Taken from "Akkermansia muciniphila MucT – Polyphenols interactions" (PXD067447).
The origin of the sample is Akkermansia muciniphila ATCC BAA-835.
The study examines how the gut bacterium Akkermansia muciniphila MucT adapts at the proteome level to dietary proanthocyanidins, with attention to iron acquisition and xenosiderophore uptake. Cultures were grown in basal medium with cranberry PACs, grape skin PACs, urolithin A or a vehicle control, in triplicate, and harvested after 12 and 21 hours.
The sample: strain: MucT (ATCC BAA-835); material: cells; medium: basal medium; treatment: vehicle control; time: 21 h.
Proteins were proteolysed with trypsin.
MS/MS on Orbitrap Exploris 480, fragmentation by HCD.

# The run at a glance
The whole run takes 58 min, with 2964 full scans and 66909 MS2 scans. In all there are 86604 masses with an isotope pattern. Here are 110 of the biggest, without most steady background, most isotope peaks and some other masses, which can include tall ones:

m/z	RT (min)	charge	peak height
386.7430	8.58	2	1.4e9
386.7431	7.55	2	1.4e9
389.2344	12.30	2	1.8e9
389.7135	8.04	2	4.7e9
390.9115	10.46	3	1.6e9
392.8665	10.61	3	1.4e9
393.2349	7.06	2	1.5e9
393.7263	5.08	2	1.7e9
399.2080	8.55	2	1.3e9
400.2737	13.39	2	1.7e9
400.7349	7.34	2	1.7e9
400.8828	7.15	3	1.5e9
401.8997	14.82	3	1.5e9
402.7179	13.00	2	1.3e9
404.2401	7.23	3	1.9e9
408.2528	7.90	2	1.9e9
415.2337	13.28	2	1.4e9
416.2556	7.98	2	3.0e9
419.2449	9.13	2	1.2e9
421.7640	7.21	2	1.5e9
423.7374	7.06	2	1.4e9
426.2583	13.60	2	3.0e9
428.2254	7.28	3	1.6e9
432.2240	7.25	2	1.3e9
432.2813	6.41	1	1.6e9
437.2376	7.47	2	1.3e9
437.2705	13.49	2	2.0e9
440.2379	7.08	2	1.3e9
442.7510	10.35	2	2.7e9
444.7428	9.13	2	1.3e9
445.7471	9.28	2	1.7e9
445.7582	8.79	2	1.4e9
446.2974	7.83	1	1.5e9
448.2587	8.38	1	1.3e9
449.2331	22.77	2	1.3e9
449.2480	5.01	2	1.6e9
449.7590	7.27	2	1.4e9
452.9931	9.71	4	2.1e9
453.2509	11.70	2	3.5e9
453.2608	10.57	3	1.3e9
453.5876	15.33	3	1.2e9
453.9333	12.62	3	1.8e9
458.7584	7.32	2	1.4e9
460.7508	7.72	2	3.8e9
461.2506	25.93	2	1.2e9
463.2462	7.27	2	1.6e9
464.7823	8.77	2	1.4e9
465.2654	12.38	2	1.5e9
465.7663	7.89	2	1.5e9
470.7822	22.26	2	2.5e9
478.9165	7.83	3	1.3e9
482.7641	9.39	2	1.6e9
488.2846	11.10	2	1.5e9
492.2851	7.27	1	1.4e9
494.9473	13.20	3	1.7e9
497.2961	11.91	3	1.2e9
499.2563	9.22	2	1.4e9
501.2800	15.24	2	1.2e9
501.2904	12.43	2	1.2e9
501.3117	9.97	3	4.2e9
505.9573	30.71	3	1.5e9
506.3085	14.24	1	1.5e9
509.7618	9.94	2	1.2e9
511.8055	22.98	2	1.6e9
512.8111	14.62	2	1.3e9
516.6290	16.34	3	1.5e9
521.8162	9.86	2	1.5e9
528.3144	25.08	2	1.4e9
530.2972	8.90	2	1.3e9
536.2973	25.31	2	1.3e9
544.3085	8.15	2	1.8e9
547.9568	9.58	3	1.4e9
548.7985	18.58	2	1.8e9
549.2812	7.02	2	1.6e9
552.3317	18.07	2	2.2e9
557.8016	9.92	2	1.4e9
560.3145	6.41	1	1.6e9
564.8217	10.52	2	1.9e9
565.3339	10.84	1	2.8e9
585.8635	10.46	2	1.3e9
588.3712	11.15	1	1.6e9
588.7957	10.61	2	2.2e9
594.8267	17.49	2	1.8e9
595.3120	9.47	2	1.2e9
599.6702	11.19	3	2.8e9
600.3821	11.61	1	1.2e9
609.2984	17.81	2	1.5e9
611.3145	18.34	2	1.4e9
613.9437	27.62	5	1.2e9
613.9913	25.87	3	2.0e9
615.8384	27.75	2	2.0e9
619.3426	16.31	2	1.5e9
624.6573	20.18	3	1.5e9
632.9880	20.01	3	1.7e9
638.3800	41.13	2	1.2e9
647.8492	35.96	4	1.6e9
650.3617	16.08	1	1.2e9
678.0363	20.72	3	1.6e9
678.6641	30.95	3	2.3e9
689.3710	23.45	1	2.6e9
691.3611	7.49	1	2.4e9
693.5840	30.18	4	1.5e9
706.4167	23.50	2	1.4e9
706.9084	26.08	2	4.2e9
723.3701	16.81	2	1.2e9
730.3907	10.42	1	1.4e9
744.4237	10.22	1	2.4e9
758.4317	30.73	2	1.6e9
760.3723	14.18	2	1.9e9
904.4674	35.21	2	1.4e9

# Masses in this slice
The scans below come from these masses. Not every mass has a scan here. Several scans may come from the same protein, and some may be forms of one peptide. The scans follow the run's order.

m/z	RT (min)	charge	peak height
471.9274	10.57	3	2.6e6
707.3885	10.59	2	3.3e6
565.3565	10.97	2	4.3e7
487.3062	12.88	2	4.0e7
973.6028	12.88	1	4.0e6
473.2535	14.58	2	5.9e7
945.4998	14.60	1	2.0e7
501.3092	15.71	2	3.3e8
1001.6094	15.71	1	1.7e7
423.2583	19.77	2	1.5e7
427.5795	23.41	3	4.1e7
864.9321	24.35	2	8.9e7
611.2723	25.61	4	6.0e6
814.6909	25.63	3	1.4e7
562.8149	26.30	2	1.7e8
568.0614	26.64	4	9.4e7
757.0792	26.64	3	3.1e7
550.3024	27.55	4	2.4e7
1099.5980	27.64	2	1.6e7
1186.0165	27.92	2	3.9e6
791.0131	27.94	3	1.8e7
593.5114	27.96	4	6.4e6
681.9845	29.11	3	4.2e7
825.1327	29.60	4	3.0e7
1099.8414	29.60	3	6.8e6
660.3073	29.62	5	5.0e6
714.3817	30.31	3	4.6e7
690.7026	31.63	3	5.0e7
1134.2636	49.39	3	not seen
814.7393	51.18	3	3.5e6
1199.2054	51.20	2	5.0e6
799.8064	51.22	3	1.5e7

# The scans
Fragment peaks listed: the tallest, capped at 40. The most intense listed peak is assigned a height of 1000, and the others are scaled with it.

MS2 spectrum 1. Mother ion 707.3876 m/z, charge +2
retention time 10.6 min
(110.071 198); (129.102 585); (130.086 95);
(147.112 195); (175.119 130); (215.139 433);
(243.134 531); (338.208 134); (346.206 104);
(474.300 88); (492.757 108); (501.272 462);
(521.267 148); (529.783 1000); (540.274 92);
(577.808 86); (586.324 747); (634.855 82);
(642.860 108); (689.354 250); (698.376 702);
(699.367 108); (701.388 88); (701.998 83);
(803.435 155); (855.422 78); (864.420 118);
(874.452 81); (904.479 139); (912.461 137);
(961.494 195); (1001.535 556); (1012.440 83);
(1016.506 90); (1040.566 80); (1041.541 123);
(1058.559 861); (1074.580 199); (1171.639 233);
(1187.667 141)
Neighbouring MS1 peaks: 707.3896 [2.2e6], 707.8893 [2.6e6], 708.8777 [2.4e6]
Peaks accounted for: 147.112 -> y1 +K, 346.206 -> y3 +AQ, 474.300 -> y4 +K, 803.435 -> y7 +NSQ, 904.479 -> y8 +T, 1001.535 -> y9 +P, 501.272 -> y9^2+, 1058.559 -> y10 +G, 529.783 -> y10^2+, 1171.639 -> y11 +L, 586.324 -> y11^2+, 642.860 -> y12^2+ +L, 243.134 -> b2 +EL, 129.102 -> y1-H2O, 130.086 -> y1-NH3, 492.757 -> y9-NH3^2+, 1041.541 -> y10-NH3, 521.267 -> y10-NH3^2+, 577.808 -> y11-NH3^2+, 338.208 -> b3-H2O, 215.139 -> a2, 698.376 -> parent-H2O^2+
Proposed peptide: ELLGPTNSQKAQK
P(correct): 99%

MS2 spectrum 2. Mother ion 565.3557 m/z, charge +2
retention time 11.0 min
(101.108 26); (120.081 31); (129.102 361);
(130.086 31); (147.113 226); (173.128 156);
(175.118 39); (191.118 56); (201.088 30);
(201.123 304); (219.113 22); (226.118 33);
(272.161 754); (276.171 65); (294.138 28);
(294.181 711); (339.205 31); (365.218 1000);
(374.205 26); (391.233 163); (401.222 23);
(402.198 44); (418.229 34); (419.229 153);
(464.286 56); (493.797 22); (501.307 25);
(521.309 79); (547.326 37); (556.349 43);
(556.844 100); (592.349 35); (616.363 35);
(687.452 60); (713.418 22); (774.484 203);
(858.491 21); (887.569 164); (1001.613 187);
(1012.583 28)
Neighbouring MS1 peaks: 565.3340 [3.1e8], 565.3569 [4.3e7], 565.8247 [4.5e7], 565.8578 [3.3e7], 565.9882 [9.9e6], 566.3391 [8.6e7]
Peaks accounted for: 175.118 -> y1 +R, 687.452 -> y6, 774.484 -> y7 +S, 887.569 -> y8 +L, 1001.613 -> y9 +N, 501.307 -> y9^2+, 226.118 -> b2-NH3, 339.205 -> b3-NH3, 101.108 -> a1, 556.349 -> parent-H2O^2+, 556.844 -> parent-NH3^2+
Proposed peptide: KNLSGTILKR
P(correct): 95%
Probably co-isolated: SGKEIVVKAEA, charge 2, m/z 565.83; its peaks: 402.198 -> b4, 418.229 -> y4, 616.363 -> y6, 713.418 -> b7, 858.491 -> y8

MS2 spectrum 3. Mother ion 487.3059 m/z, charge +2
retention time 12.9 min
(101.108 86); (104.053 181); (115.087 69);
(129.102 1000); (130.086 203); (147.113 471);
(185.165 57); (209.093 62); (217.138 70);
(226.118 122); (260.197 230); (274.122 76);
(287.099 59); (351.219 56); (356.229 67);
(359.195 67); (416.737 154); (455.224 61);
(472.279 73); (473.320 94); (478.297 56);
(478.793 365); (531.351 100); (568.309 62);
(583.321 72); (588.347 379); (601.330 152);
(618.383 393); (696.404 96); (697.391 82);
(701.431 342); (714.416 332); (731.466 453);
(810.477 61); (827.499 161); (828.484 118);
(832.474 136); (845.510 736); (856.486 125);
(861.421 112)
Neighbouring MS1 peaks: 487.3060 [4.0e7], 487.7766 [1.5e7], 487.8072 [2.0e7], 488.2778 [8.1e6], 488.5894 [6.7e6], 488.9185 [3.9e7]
Relative to scan 2, the neutral mass is about 156.10 Da lighter. Moved by the same mass: that scan's y6 to 531.351 (y5 here), y7 to 618.383 (y6 here), y8 to 731.466 (y7 here), y9 to 845.510 (y8 here).
Peaks accounted for: 147.113 -> y1 +K, 260.197 -> y2 +L, 531.351 -> y5 +GTI, 618.383 -> y6 +S, 731.466 -> y7 +L, 845.510 -> y8 +N, 356.229 -> b3 +KNL, 601.330 -> b6 +SGT, 714.416 -> b7 +I, 827.499 -> b8 +L, 129.102 -> y1-H2O, 130.086 -> y1-NH3, 828.484 -> y8-NH3, 226.118 -> b2-NH3, 583.321 -> b6-H2O, 696.404 -> b7-H2O, 697.391 -> b7-NH3, 810.477 -> b8-NH3, 101.108 -> a1, 478.297 -> parent-H2O^2+, 478.793 -> parent-NH3^2+, 359.195 -> internal LSGT
Proposed peptide: KNLSGTILK
P(correct): 99%
Probably co-isolated: AAMLDVARK, charge 2, m/z 487.78; its peaks: 274.122 -> b3, 473.320 -> y4, 588.347 -> y5, 701.431 -> y6, 832.474 -> y7

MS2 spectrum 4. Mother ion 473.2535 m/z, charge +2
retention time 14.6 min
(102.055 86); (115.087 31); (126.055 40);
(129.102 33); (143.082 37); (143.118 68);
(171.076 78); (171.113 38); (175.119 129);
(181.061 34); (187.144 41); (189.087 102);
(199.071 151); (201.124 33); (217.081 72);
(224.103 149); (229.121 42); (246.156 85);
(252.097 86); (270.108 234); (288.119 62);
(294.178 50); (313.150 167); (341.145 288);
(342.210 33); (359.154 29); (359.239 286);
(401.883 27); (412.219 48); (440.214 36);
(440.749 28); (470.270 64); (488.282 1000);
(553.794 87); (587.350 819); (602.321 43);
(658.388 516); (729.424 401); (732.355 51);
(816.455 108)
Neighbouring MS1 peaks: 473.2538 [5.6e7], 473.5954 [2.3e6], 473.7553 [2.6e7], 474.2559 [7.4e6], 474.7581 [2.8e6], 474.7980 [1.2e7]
Peaks accounted for: 175.119 -> y1 +R, 246.156 -> y2 +A, 359.239 -> y3 +L, 488.282 -> y4 +E, 587.350 -> y5 +V, 294.178 -> y5^2+, 658.388 -> y6 +A, 729.424 -> y7 +A, 816.455 -> y8 +S, 217.081 -> b2 +ES, 288.119 -> b3 +A, 359.154 -> b4 +A, 342.210 -> y3-NH3, 470.270 -> y4-H2O, 199.071 -> b2-H2O, 270.108 -> b3-H2O, 341.145 -> b4-H2O, 440.214 -> b5-H2O, 102.055 -> a1, 189.087 -> a2, 115.087 -> internal AA-CO, 143.082 -> internal AA, 143.118 -> internal AV-CO, 171.113 -> internal AV
Proposed peptide: ESAAVELAR
P(correct): 99%

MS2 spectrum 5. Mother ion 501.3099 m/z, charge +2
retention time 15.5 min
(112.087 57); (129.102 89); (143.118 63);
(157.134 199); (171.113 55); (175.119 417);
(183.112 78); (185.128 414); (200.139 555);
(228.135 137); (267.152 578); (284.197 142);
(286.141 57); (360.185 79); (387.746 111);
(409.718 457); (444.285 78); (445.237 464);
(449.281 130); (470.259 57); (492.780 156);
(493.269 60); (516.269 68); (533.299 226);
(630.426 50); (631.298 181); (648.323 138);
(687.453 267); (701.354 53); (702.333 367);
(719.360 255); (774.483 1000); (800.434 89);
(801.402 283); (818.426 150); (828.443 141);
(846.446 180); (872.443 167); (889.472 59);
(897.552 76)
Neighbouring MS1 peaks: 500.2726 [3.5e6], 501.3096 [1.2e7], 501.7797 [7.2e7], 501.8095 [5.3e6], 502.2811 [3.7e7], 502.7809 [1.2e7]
Against scan 2, the neutral mass is about 128.09 Da lighter. Recurring here: scan 2's y1, y6 and y7.
Peaks accounted for: 175.119 -> y1 +R, 630.426 -> y5, 687.453 -> y6 +G, 774.483 -> y7 +S, 387.746 -> y7^2+, 444.285 -> y8^2+ +L, 228.135 -> b2 +NL, 200.139 -> a2, 112.087 -> Imm-R-NH3
Proposed peptide: NLSGTILKR
P(correct): 99%

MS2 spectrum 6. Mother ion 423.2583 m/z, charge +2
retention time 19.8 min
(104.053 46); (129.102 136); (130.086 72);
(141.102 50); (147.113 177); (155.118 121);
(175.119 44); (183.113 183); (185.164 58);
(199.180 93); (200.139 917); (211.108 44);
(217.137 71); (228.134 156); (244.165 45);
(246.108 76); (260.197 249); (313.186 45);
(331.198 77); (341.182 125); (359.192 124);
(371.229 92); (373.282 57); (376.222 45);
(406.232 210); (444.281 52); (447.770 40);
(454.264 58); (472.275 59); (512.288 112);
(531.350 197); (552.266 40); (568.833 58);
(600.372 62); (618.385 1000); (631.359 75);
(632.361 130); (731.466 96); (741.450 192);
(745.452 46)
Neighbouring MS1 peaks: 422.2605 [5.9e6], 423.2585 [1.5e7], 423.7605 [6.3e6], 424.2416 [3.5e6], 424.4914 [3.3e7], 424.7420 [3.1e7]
Compared with scan 3, this peptide measures about 128.10 Da lighter. The peaks in common include that scan's y1, y2, y5, y6 and y7. Shifted by that mass: that scan's b3 to 228.134 (b2 here).
Peaks accounted for: 147.113 -> y1 +K, 260.197 -> y2 +L, 373.282 -> y3 +I, 531.350 -> y5 +GT, 618.385 -> y6 +S, 731.466 -> y7 +L, 228.134 -> b2 +NL, 129.102 -> y1-H2O, 130.086 -> y1-NH3, 600.372 -> y6-H2O, 211.108 -> b2-NH3, 200.139 -> a2, 246.108 -> internal SGT, 359.192 -> internal LSGT
Proposed peptide: NLSGTILK
P(correct): 99%

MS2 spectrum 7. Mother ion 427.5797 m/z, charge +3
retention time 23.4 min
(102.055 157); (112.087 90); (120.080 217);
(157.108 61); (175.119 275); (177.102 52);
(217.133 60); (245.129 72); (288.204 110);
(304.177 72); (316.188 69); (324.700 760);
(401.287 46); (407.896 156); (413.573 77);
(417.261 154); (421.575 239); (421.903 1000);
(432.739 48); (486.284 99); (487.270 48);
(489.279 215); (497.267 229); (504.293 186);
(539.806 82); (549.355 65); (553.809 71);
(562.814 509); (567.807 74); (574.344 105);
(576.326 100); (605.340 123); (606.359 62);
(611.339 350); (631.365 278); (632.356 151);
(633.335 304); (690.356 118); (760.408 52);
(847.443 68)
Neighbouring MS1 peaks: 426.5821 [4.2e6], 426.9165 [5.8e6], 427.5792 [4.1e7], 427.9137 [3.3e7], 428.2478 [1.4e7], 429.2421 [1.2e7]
Peaks accounted for: 175.119 -> y1 +R, 288.204 -> y2 +L, 324.700 -> y5^2+ +GFR, 432.739 -> y7^2+ +SE, 489.279 -> y8^2+ +L, 562.814 -> y9^2+ +F, 304.177 -> b2 +RF, 417.261 -> b3 +L, 504.293 -> b4 +S, 633.335 -> b5 +E, 690.356 -> b6 +G, 497.267 -> b8^2+ +FR, 553.809 -> b9^2+ +L, 157.108 -> y1-H2O, 574.344 -> y4-NH3, 631.365 -> y5-NH3, 316.188 -> y5-NH3^2+, 760.408 -> y6-NH3, 847.443 -> y7-NH3, 486.284 -> b4-H2O, 487.270 -> b4-NH3, 605.340 -> a5, 421.575 -> parent-H2O^3+, 421.903 -> parent-NH3^3+, 102.055 -> Imm-E, 112.087 -> Imm-R-NH3, 120.080 -> Imm-F
Proposed peptide: RFLSEGFRLR
P(correct): 99%

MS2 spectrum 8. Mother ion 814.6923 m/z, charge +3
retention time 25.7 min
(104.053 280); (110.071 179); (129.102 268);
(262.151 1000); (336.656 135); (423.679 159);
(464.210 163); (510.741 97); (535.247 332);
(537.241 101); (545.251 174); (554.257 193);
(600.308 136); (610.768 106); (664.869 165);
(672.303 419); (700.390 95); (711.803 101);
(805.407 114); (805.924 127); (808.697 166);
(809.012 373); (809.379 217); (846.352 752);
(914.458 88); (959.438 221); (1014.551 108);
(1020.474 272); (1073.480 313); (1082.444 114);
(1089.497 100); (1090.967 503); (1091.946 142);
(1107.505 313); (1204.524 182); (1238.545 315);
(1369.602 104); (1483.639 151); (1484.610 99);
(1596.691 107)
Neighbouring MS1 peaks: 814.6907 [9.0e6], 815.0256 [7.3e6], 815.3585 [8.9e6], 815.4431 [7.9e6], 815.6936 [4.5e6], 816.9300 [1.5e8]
Peaks accounted for: 262.151 -> y2 +SR, 464.210 -> y4 +SD, 535.247 -> y5 +A, 672.303 -> y6 +H, 336.656 -> y6^2+, 846.352 -> y7 +C[+71.0371], 423.679 -> y7^2+, 959.438 -> y8 +I, 1073.480 -> y9 +N, 537.241 -> y9^2+, 1204.524 -> y10 +M, 711.803 -> y12^2+ +SM, 600.308 -> b6, 1020.474 -> b10, 510.741 -> b10^2+, 1107.505 -> b11 +S, 554.257 -> b11^2+, 1238.545 -> b12 +M, 1369.602 -> b13 +M, 1483.639 -> b14 +N, 1596.691 -> b15 +I, 1090.967 -> b20^2+, 1089.497 -> b11-H2O, 545.251 -> b11-H2O^2+, 610.768 -> b12-H2O^2+, 1082.444 -> b20-NH3^2+, 808.697 -> parent-H2O^3+, 809.012 -> parent-NH3^3+, 104.053 -> Imm-M, 110.071 -> Imm-H
Proposed peptide: GTIRGDFGTDSMMNIC[+71.0371]HASDSR
P(correct): 90%

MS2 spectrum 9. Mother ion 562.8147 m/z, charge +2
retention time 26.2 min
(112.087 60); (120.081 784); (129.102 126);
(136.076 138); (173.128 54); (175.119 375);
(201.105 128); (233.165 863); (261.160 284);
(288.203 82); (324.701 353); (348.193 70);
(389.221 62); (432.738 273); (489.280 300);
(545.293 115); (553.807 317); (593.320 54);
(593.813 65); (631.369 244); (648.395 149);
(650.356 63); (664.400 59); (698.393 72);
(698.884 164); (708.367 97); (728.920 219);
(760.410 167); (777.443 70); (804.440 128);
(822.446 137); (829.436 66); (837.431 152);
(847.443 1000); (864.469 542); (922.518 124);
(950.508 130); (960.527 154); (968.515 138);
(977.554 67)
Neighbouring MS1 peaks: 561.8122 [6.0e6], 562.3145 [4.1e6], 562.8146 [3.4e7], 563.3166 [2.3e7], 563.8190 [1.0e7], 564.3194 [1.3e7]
Against scan 7, the neutral mass is about 156.10 Da lighter. The peaks in common include scan 7's y1, y2, y5^2+, y7^2+ and y8^2+. Moved by the same mass: scan 7's b3 to 261.160 (b2 here), b4 to 348.193 (b3 here).
Peaks accounted for: 175.119 -> y1 +R, 288.203 -> y2 +L, 648.395 -> y5 +GFR, 324.701 -> y5^2+, 777.443 -> y6 +E, 389.221 -> y6^2+, 864.469 -> y7 +S, 432.738 -> y7^2+, 977.554 -> y8 +L, 489.280 -> y8^2+, 261.160 -> b2 +FL, 348.193 -> b3 +S, 837.431 -> b7, 950.508 -> b8 +L, 631.369 -> y5-NH3, 760.410 -> y6-NH3, 847.443 -> y7-NH3, 960.527 -> y8-NH3, 233.165 -> a2, 922.518 -> a8, 553.807 -> parent-H2O^2+, 112.087 -> Imm-R-NH3, 120.081 -> Imm-F
Proposed peptide: FLSEGFRLR
P(correct): 99%

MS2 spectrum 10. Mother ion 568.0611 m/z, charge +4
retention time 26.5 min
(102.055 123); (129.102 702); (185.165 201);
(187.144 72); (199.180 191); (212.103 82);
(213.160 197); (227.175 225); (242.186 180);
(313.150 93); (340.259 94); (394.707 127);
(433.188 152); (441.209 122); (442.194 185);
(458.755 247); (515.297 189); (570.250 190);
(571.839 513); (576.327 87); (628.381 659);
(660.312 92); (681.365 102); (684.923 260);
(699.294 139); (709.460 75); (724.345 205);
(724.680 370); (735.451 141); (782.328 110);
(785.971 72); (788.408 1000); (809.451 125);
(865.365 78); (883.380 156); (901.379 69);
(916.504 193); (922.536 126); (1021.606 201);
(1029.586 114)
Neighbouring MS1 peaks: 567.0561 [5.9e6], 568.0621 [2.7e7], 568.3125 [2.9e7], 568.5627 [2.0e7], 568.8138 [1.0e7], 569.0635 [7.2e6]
Peaks accounted for: 576.327 -> y4, 788.408 -> y6 +PD, 394.707 -> y6^2+, 916.504 -> y7 +K, 458.755 -> y7^2+, 1029.586 -> y8 +L, 515.297 -> y8^2+, 571.839 -> y9^2+ +L, 628.381 -> y10^2+ +I, 684.923 -> y11^2+ +L, 735.451 -> y12^2+ +T, 785.971 -> y13^2+ +T, 212.103 -> b2 +PN, 313.150 -> b3 +T, 441.209 -> b4 +Q, 570.250 -> b5 +E, 699.294 -> b6 +E, 129.102 -> y1-H2O, 782.328 -> b7-H2O, 883.380 -> b8-H2O, 199.180 -> internal LI-CO, 227.175 -> internal LI, 242.186 -> internal LK, 340.259 -> internal LIL, 102.055 -> Imm-E
Proposed peptide: PNTQEETTLILLKPDC[+71.0371]VRK
P(correct): 70%

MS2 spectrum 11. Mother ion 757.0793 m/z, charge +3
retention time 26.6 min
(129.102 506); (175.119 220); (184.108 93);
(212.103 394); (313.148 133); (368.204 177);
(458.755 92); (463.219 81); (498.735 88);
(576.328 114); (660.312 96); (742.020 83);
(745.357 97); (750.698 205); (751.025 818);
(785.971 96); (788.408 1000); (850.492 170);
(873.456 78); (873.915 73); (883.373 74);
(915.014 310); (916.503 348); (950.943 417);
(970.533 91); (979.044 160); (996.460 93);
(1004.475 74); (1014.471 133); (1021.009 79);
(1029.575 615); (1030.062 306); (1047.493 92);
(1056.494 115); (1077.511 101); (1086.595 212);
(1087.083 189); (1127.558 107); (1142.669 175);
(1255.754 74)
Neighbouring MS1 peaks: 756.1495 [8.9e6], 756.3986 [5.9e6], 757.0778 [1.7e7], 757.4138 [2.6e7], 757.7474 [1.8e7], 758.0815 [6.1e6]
Peaks accounted for: 576.328 -> y4, 788.408 -> y6 +PD, 916.503 -> y7 +K, 458.755 -> y7^2+, 1142.669 -> y9 +LL, 1255.754 -> y10 +I, 785.971 -> y13^2+ +TTL, 850.492 -> y14^2+ +E, 915.014 -> y15^2+ +E, 979.044 -> y16^2+ +Q, 1086.595 -> y18^2+ +NT, 212.103 -> b2 +PN, 313.148 -> b3 +T, 1014.471 -> b9, 1127.558 -> b10 +I, 129.102 -> y1-H2O, 970.533 -> y16-NH3^2+, 883.373 -> b8-H2O, 996.460 -> b9-H2O, 184.108 -> a2
Proposed peptide: PNTQEETTLILLKPDC[+71.0371]VRK
P(correct): 70%

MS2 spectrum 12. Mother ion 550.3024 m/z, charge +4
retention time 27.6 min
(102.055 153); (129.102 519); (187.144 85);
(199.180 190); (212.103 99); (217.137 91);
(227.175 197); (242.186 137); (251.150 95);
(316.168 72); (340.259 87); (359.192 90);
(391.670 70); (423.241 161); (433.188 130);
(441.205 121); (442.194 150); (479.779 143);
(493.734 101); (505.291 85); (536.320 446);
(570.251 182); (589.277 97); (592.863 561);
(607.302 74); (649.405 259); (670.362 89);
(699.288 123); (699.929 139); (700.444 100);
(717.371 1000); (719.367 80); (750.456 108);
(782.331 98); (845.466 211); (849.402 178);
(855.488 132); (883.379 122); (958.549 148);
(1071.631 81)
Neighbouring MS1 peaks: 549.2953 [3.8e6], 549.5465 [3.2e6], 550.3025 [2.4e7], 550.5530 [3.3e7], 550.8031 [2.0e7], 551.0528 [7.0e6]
Peaks accounted for: 505.291 -> y4, 717.371 -> y6 +PD, 359.192 -> y6^2+, 845.466 -> y7 +K, 423.241 -> y7^2+, 958.549 -> y8 +L, 479.779 -> y8^2+, 1071.631 -> y9 +L, 536.320 -> y9^2+, 592.863 -> y10^2+ +I, 649.405 -> y11^2+ +L, 699.929 -> y12^2+ +T, 750.456 -> y13^2+ +T, 212.103 -> b2 +PN, 441.205 -> b4 +TQ, 570.251 -> b5 +E, 699.288 -> b6 +E, 129.102 -> y1-H2O, 782.331 -> b7-H2O, 883.379 -> b8-H2O, 199.180 -> internal LI-CO, 227.175 -> internal LI, 242.186 -> internal LK, 340.259 -> internal LIL, 102.055 -> Imm-E
Proposed peptide: PNTQEETTLILLKPDCVRK
P(correct): 99%

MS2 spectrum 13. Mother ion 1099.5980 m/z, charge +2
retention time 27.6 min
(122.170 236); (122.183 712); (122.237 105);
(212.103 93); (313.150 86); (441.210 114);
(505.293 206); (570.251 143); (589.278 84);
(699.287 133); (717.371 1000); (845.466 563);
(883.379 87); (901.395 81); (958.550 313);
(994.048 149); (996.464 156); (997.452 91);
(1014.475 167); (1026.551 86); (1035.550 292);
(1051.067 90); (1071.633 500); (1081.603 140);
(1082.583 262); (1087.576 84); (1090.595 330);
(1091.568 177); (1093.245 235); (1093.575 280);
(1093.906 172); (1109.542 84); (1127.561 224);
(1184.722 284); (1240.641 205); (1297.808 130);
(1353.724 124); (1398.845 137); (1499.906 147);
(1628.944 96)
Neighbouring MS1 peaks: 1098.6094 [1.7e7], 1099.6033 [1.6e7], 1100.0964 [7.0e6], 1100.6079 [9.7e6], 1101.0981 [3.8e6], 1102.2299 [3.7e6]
The same neutral mass as scan 12, at another charge and at about the same time. Recurring here: that scan's b4, b5, b6, y4, y6, y7, y8 and y9.
Peaks accounted for: 505.293 -> y4, 717.371 -> y6 +PD, 845.466 -> y7 +K, 958.550 -> y8 +L, 1071.633 -> y9 +L, 1184.722 -> y10 +I, 1297.808 -> y11 +L, 1398.845 -> y12 +T, 1499.906 -> y13 +T, 1628.944 -> y14 +E, 994.048 -> y17^2+ +TQE, 1051.067 -> y18^2+ +N, 212.103 -> b2 +PN, 313.150 -> b3 +T, 441.210 -> b4 +Q, 570.251 -> b5 +E, 699.287 -> b6 +E, 901.395 -> b8 +TT, 1014.475 -> b9 +L, 1127.561 -> b10 +I, 1240.641 -> b11 +L, 1353.724 -> b12 +L, 1026.551 -> b18^2+, 883.379 -> b8-H2O, 996.464 -> b9-H2O, 997.452 -> b9-NH3, 1109.542 -> b10-H2O, 1090.595 -> parent-H2O^2+
Proposed peptide: PNTQEETTLILLKPDCVRK
P(correct): 99%

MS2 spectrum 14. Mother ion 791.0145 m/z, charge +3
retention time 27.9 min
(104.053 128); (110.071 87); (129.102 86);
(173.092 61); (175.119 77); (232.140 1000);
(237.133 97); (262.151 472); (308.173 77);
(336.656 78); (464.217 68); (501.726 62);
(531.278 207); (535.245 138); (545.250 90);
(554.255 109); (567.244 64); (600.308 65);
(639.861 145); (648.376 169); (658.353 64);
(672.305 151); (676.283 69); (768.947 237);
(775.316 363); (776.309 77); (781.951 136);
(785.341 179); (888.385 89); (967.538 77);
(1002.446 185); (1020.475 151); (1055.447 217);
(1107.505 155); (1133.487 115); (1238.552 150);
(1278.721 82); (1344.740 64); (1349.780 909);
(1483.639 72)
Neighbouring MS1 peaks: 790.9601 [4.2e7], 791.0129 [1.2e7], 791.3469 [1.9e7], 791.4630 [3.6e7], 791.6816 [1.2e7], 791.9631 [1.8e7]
Compared with scan 8, this peptide measures about 71.03 Da lighter. Shared peaks include scan 8's b11^2+, b12, b14, y2, y4, y5, y6 and y6^2+. Moved by the same mass, divided by the ion's charge: scan 8's b20^2+ to 1055.447, y7 to 775.316, y8 to 888.385, y9 to 1002.446, y9^2+ to 501.726.
Peaks accounted for: 175.119 -> y1 +R, 262.151 -> y2 +S, 464.217 -> y4 +SD, 535.245 -> y5 +A, 672.305 -> y6 +H, 336.656 -> y6^2+, 775.316 -> y7 +C, 888.385 -> y8 +I, 1002.446 -> y9 +N, 501.726 -> y9^2+, 1133.487 -> y10 +M, 567.244 -> y10^2+, 676.283 -> y12^2+ +SM, 600.308 -> b6, 1020.475 -> b10, 1107.505 -> b11 +S, 554.255 -> b11^2+, 1238.552 -> b12 +M, 1483.639 -> b14 +MN, 1055.447 -> b20^2+, 545.250 -> b11-H2O^2+, 785.341 -> parent-NH3^3+, 104.053 -> Imm-M, 110.071 -> Imm-H
Proposed peptide: GTIRGDFGTDSMMNICHASDSR
P(correct): 99%

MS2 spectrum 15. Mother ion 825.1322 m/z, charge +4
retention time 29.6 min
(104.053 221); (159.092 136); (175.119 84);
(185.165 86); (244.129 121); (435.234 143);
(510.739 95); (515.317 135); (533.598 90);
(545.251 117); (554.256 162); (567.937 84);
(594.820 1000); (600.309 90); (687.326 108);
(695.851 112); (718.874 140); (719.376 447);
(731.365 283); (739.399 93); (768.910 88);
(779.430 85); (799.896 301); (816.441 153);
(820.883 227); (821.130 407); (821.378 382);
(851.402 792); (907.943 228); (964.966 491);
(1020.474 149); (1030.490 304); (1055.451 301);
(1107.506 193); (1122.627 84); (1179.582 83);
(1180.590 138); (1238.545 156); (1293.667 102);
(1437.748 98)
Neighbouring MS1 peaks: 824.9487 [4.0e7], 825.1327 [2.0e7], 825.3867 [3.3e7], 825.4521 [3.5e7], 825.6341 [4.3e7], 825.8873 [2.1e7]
Compared with scan 14, the neutral mass is about 926.48 Da heavier. Recurring here: scan 14's b6, b10, b11, b11^2+, b12, b20^2+ and y1. Shifted by that mass, divided by the ion's charge: that scan's y6^2+ to 799.896 (y15^2+ here), y9^2+ to 964.966 (y18^2+ here), y10^2+ to 1030.490 (y19^2+ here).
Peaks accounted for: 175.119 -> y1 +R, 594.820 -> y11^2+, 695.851 -> y13^2+ +SD, 731.365 -> y14^2+ +A, 799.896 -> y15^2+ +H, 533.598 -> y15^3+, 851.402 -> y16^2+ +C, 567.937 -> y16^3+, 907.943 -> y17^2+ +I, 964.966 -> y18^2+ +N, 1030.490 -> y19^2+ +M, 687.326 -> y19^3+, 600.309 -> b6, 1020.474 -> b10, 510.739 -> b10^2+, 1107.506 -> b11 +S, 554.256 -> b11^2+, 1238.545 -> b12 +M, 1055.451 -> b20^2+, 545.251 -> b11-H2O^2+, 104.053 -> Imm-M
Proposed peptide: GTIRGDFGTDSMMNICHASDSRESAAVELAR
P(correct): 90%

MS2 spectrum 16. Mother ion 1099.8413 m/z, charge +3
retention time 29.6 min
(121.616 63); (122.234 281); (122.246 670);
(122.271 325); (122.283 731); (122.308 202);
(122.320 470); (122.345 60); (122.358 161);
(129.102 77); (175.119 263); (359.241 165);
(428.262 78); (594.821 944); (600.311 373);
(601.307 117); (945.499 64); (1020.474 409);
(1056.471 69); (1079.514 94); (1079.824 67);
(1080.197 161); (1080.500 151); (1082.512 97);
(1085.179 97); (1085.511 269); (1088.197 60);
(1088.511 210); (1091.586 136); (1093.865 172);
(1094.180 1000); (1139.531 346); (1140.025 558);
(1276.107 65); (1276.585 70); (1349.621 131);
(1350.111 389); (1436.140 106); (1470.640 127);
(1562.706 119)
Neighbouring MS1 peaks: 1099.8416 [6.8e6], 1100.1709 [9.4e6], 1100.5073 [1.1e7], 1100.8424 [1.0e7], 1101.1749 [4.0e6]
The same neutral mass as scan 15, in a different charge state and at about the same time. Recurring here: that scan's b6, b10, y1 and y11^2+.
Peaks accounted for: 175.119 -> y1 +R, 359.241 -> y3 +LA, 945.499 -> y9, 594.821 -> y11^2+ +SR, 1139.531 -> y21^2+, 1349.621 -> y25^2+, 428.262 -> b4, 600.311 -> b6 +GD, 1020.474 -> b10, 1140.025 -> y21^2+ iso1
Proposed peptide: GTIRGDFGTDSMMNICHASDSRESAAVELAR
P(correct): 60%

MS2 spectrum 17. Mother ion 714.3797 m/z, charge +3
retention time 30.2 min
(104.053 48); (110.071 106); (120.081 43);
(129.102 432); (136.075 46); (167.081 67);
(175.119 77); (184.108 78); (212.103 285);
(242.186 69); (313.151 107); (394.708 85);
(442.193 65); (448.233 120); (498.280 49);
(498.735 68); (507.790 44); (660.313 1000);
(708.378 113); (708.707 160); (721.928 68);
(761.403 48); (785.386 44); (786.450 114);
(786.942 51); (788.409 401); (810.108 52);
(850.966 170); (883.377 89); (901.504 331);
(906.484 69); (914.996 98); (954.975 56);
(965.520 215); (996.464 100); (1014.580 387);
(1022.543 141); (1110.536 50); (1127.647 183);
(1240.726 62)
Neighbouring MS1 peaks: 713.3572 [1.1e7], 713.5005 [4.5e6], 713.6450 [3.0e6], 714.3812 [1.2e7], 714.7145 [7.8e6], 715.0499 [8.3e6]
Against scan 12, the neutral mass is about 57.06 Da lighter. Shared peaks include that scan's b2. Shifted by that mass, divided by the ion's charge: that scan's y4 to 448.233 (y3 here), y6 to 660.313 (y5 here), y7 to 788.409 (y6 here), y7^2+ to 394.708 (y6^2+ here), y9 to 1014.580 (y8 here).
Peaks accounted for: 175.119 -> y1 +R, 448.233 -> y3 +C[+71.0371]V, 660.313 -> y5 +PD, 788.409 -> y6 +K, 394.708 -> y6^2+, 1014.580 -> y8 +LL, 507.790 -> y8^2+, 721.928 -> y12^2+, 786.450 -> y13^2+ +E, 850.966 -> y14^2+ +E, 914.996 -> y15^2+ +Q, 965.520 -> y16^2+ +T, 1022.543 -> y17^2+ +N, 212.103 -> b2 +PN, 313.151 -> b3 +T, 906.484 -> y15-NH3^2+, 883.377 -> b8-H2O, 996.464 -> b9-H2O, 1110.536 -> b10-NH3, 184.108 -> a2, 708.378 -> parent-H2O^3+, 708.707 -> parent-NH3^3+, 242.186 -> internal LK
Proposed peptide: PNTQEETTLILLKPDC[+71.0371]VR
P(correct): 75%

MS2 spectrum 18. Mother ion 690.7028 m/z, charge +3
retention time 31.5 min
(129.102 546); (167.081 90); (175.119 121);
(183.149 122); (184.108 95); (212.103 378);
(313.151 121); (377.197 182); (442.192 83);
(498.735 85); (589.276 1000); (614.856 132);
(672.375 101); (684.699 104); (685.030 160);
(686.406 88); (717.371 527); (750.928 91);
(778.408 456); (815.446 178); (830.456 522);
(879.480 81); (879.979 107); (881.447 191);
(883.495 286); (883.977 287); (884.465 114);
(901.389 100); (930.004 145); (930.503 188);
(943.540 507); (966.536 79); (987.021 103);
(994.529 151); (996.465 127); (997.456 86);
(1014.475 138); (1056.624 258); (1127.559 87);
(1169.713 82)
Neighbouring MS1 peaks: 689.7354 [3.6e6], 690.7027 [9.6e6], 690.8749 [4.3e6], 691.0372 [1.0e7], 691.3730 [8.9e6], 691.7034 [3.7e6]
Compared with scan 12, this peptide measures about 128.09 Da lighter. The peaks in common include scan 12's b2. Moved by the same mass: scan 12's y4 to 377.197 (y3 here), y6 to 589.276 (y5 here), y7 to 717.371 (y6 here), y8 to 830.456 (y7 here), y9 to 943.540 (y8 here).
Peaks accounted for: 175.119 -> y1 +R, 377.197 -> y3 +CV, 589.276 -> y5 +PD, 717.371 -> y6 +K, 830.456 -> y7 +L, 943.540 -> y8 +L, 1056.624 -> y9 +I, 1169.713 -> y10 +L, 686.406 -> y12^2+ +TT, 750.928 -> y13^2+ +E, 815.446 -> y14^2+ +E, 879.480 -> y15^2+ +Q, 930.004 -> y16^2+ +T, 987.021 -> y17^2+ +N, 212.103 -> b2 +PN, 313.151 -> b3 +T, 901.389 -> b8, 1014.475 -> b9 +L, 1127.559 -> b10 +I, 996.465 -> b9-H2O, 997.456 -> b9-NH3, 184.108 -> a2, 684.699 -> parent-H2O^3+, 685.030 -> parent-NH3^3+, 879.979 -> y15^2+ iso1, 930.503 -> y16^2+ iso1
Proposed peptide: PNTQEETTLILLKPDCVR
P(correct): 99%

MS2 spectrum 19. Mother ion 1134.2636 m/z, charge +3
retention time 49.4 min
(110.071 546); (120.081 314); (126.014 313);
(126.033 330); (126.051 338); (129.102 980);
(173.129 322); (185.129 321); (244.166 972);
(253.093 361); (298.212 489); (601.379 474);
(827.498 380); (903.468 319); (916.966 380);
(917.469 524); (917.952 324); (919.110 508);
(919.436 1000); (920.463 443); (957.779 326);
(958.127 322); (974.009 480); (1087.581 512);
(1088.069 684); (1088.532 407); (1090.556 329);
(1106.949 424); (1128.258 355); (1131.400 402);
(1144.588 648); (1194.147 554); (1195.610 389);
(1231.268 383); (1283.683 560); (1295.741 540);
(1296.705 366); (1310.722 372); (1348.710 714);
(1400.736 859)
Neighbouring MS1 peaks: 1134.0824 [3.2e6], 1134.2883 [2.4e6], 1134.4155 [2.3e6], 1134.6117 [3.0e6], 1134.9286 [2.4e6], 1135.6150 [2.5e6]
Peaks accounted for: 244.166 -> y2 +PK, 601.379 -> y5 +PLF, 917.469 -> b15^2+, 974.009 -> b16^2+ +I, 1088.069 -> b18^2+ +LD, 1144.588 -> b19^2+ +L, 1194.147 -> b20^2+ +V, 1400.736 -> b24^2+, 1128.258 -> parent-H2O^3+, 110.071 -> Imm-H, 120.081 -> Imm-F
Proposed peptide: MIQ[+0.9840]LDEPVLREHYAHILDLVINGEPLFPK
P(correct): 30%

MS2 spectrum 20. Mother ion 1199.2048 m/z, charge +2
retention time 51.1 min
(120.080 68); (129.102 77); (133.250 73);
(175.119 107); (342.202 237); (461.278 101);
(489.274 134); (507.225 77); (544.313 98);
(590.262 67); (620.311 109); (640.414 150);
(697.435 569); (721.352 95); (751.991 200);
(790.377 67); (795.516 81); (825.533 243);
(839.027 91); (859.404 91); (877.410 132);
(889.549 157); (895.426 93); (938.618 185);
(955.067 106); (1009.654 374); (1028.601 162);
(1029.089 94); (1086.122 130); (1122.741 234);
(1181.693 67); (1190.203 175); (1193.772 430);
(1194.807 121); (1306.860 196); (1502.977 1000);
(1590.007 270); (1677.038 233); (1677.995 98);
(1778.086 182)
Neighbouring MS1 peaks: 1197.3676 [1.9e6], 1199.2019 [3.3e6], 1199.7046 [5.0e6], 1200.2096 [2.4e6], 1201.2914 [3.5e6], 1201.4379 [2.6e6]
Peaks accounted for: 175.119 -> y1 +R, 640.414 -> y6, 697.435 -> y7 +G, 825.533 -> y8 +K, 938.618 -> y9 +L, 1009.654 -> y10 +A, 1122.741 -> y11 +I, 1193.772 -> y12 +A, 1306.860 -> y13 +I, 1502.977 -> y15 +PV, 751.991 -> y15^2+, 1590.007 -> y16 +S, 795.516 -> y16^2+, 1677.038 -> y17 +S, 839.027 -> y17^2+, 1778.086 -> y18 +T, 889.549 -> y18^2+, 955.067 -> y19^2+ +M, 1028.601 -> y20^2+ +F, 1086.122 -> y21^2+ +D, 342.202 -> b3 +LLD, 489.274 -> b4 +F, 620.311 -> b5 +M, 721.352 -> b6 +T, 895.426 -> b8 +SS, 790.377 -> b7-H2O, 877.410 -> b8-H2O, 461.278 -> a4, 1190.203 -> parent-H2O^2+, 507.225 -> internal LDFM, 120.080 -> Imm-F
Proposed peptide: LLDFMTSSPVIAIALKGPGVIVR
P(correct): 99%

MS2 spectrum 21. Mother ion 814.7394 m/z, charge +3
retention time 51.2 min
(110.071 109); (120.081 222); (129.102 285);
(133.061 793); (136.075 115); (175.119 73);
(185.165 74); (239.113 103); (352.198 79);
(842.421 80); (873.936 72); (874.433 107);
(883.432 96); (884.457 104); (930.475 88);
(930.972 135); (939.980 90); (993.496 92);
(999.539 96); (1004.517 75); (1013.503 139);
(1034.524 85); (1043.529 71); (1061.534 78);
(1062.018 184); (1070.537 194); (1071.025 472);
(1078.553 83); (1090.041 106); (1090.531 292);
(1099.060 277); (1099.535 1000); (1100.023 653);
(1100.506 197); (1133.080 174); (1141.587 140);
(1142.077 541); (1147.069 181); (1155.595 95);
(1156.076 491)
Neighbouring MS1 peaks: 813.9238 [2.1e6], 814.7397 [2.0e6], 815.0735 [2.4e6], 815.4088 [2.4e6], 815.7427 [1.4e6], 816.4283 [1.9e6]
Peaks accounted for: 133.061 -> y1 +N, 1070.537 -> b18^2+, 1155.595 -> b20^2+ +GL, 873.936 -> b15-H2O^2+, 874.433 -> b15-NH3^2+, 930.475 -> b16-H2O^2+, 930.972 -> b16-NH3^2+, 1061.534 -> b18-H2O^2+, 1062.018 -> b18-NH3^2+, 1090.041 -> b19-H2O^2+, 1090.531 -> b19-NH3^2+, 1147.069 -> b20-NH3^2+, 120.081 -> Imm-F
Proposed peptide: ESAAVELARFFREEELFDGLN
P(correct): 60%

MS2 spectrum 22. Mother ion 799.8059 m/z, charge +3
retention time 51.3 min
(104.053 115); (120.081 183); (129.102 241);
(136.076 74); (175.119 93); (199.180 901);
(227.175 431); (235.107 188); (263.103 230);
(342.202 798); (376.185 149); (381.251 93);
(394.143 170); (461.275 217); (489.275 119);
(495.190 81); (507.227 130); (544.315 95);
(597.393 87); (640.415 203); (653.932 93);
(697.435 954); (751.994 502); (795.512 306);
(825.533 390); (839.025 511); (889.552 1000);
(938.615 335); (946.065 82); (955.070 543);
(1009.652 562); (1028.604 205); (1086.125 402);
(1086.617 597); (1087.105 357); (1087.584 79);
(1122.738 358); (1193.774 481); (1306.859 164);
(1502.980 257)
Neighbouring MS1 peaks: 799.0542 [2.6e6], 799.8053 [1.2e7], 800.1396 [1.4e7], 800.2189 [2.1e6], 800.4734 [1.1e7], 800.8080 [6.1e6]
Same neutral mass as scan 20, in a different charge state and at about the same time. Shared peaks include that scan's y15, y15^2+, y16^2+, y17^2+, y18^2+, y19^2+, y20^2+ and y21^2+.
Peaks accounted for: 175.119 -> y1 +R, 640.415 -> y6, 697.435 -> y7 +G, 825.533 -> y8 +K, 938.615 -> y9 +L, 1009.652 -> y10 +A, 1122.738 -> y11 +I, 1193.774 -> y12 +A, 597.393 -> y12^2+, 1306.859 -> y13 +I, 653.932 -> y13^2+, 1502.980 -> y15 +PV, 751.994 -> y15^2+, 795.512 -> y16^2+ +S, 839.025 -> y17^2+ +S, 889.552 -> y18^2+ +T, 955.070 -> y19^2+ +M, 1028.604 -> y20^2+ +F, 1086.125 -> y21^2+ +D, 227.175 -> b2 +LL, 342.202 -> b3 +D, 489.275 -> b4 +F, 946.065 -> y19-H2O^2+, 199.180 -> a2, 461.275 -> a4, 235.107 -> internal DF-CO, 263.103 -> internal DF, 376.185 -> internal LDF, 381.251 -> internal PVIA, 394.143 -> internal DFM, 495.190 -> internal DFMT, 507.227 -> internal LDFM, 104.053 -> Imm-M, 120.081 -> Imm-F, 1086.617 -> y21^2+ iso1
Proposed peptide: LLDFMTSSPVIAIALKGPGVIVR
P(correct): 99%

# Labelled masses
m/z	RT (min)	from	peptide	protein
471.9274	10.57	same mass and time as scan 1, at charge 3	ELLGPTNSQKAQK	nucleoside-diphosphate kinase (B2ULL3)
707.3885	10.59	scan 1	ELLGPTNSQKAQK	nucleoside-diphosphate kinase (B2ULL3)
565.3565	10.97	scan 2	KNLSGTILKR	nucleoside-diphosphate kinase (B2ULL3)
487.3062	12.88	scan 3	KNLSGTILK	nucleoside-diphosphate kinase (B2ULL3)
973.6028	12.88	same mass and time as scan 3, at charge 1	KNLSGTILK	nucleoside-diphosphate kinase (B2ULL3)
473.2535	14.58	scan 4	ESAAVELAR	nucleoside-diphosphate kinase (B2ULL3)
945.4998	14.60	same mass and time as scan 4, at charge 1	ESAAVELAR	nucleoside-diphosphate kinase (B2ULL3)
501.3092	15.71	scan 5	NLSGTILKR	nucleoside-diphosphate kinase (B2ULL3)
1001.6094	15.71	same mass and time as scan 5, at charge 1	NLSGTILKR	nucleoside-diphosphate kinase (B2ULL3)
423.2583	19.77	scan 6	NLSGTILK	nucleoside-diphosphate kinase (B2ULL3)
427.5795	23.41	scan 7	RFLSEGFRLR	nucleoside-diphosphate kinase (B2ULL3)
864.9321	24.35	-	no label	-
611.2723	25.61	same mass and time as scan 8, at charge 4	GTIRGDFGTDSMMNIC[+71.0371]HASDSR	nucleoside-diphosphate kinase (B2ULL3)
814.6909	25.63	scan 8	GTIRGDFGTDSMMNIC[+71.0371]HASDSR	nucleoside-diphosphate kinase (B2ULL3)
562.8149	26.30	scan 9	FLSEGFRLR	nucleoside-diphosphate kinase (B2ULL3)
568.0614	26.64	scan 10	PNTQEETTLILLKPDC[+71.0371]VRK (uncertain)	nucleoside-diphosphate kinase (B2ULL3), if the peptide is right
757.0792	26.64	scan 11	PNTQEETTLILLKPDC[+71.0371]VRK (uncertain)	nucleoside-diphosphate kinase (B2ULL3), if the peptide is right
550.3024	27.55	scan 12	PNTQEETTLILLKPDCVRK	nucleoside-diphosphate kinase (B2ULL3)
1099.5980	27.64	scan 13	PNTQEETTLILLKPDCVRK	nucleoside-diphosphate kinase (B2ULL3)
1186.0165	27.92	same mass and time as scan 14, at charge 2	GTIRGDFGTDSMMNICHASDSR	nucleoside-diphosphate kinase (B2ULL3)
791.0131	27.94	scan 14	GTIRGDFGTDSMMNICHASDSR	nucleoside-diphosphate kinase (B2ULL3)
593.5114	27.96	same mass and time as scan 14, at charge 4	GTIRGDFGTDSMMNICHASDSR	nucleoside-diphosphate kinase (B2ULL3)
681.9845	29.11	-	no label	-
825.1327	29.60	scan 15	GTIRGDFGTDSMMNICHASDSRESAAVELAR	nucleoside-diphosphate kinase (B2ULL3)
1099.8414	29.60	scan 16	GTIRGDFGTDSMMNICHASDSRESAAVELAR (uncertain)	nucleoside-diphosphate kinase (B2ULL3), if the peptide is right
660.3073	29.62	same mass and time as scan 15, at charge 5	GTIRGDFGTDSMMNICHASDSRESAAVELAR	nucleoside-diphosphate kinase (B2ULL3)
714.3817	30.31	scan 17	PNTQEETTLILLKPDC[+71.0371]VR (uncertain)	nucleoside-diphosphate kinase (B2ULL3), if the peptide is right
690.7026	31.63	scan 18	PNTQEETTLILLKPDCVR	nucleoside-diphosphate kinase (B2ULL3)
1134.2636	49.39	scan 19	MIQ[+0.9840]LDEPVLREHYAHILDLVINGEPLFPK (only a guess)	nucleoside-diphosphate kinase (B2ULL3), if the peptide is right
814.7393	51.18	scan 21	ESAAVELARFFREEELFDGLN (uncertain)	nucleoside-diphosphate kinase (B2ULL3), if the peptide is right
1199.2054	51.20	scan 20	LLDFMTSSPVIAIALKGPGVIVR	nucleoside-diphosphate kinase (B2ULL3)
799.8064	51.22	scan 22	LLDFMTSSPVIAIALKGPGVIVR	nucleoside-diphosphate kinase (B2ULL3)

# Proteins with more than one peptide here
- Scans 1, 2, 3, 4, 5, 6, 7, 8, 9, 12, 13, 14, 15, 18, 20 and 22: 13 peptides of nucleoside-diphosphate kinase (Amuc_1580, B2ULL3). These scans cover residues 2-38, 71-93 and 96-139 of its 151 residues. Scans 10, 11, 16, 17, 19 and 21 may belong here too.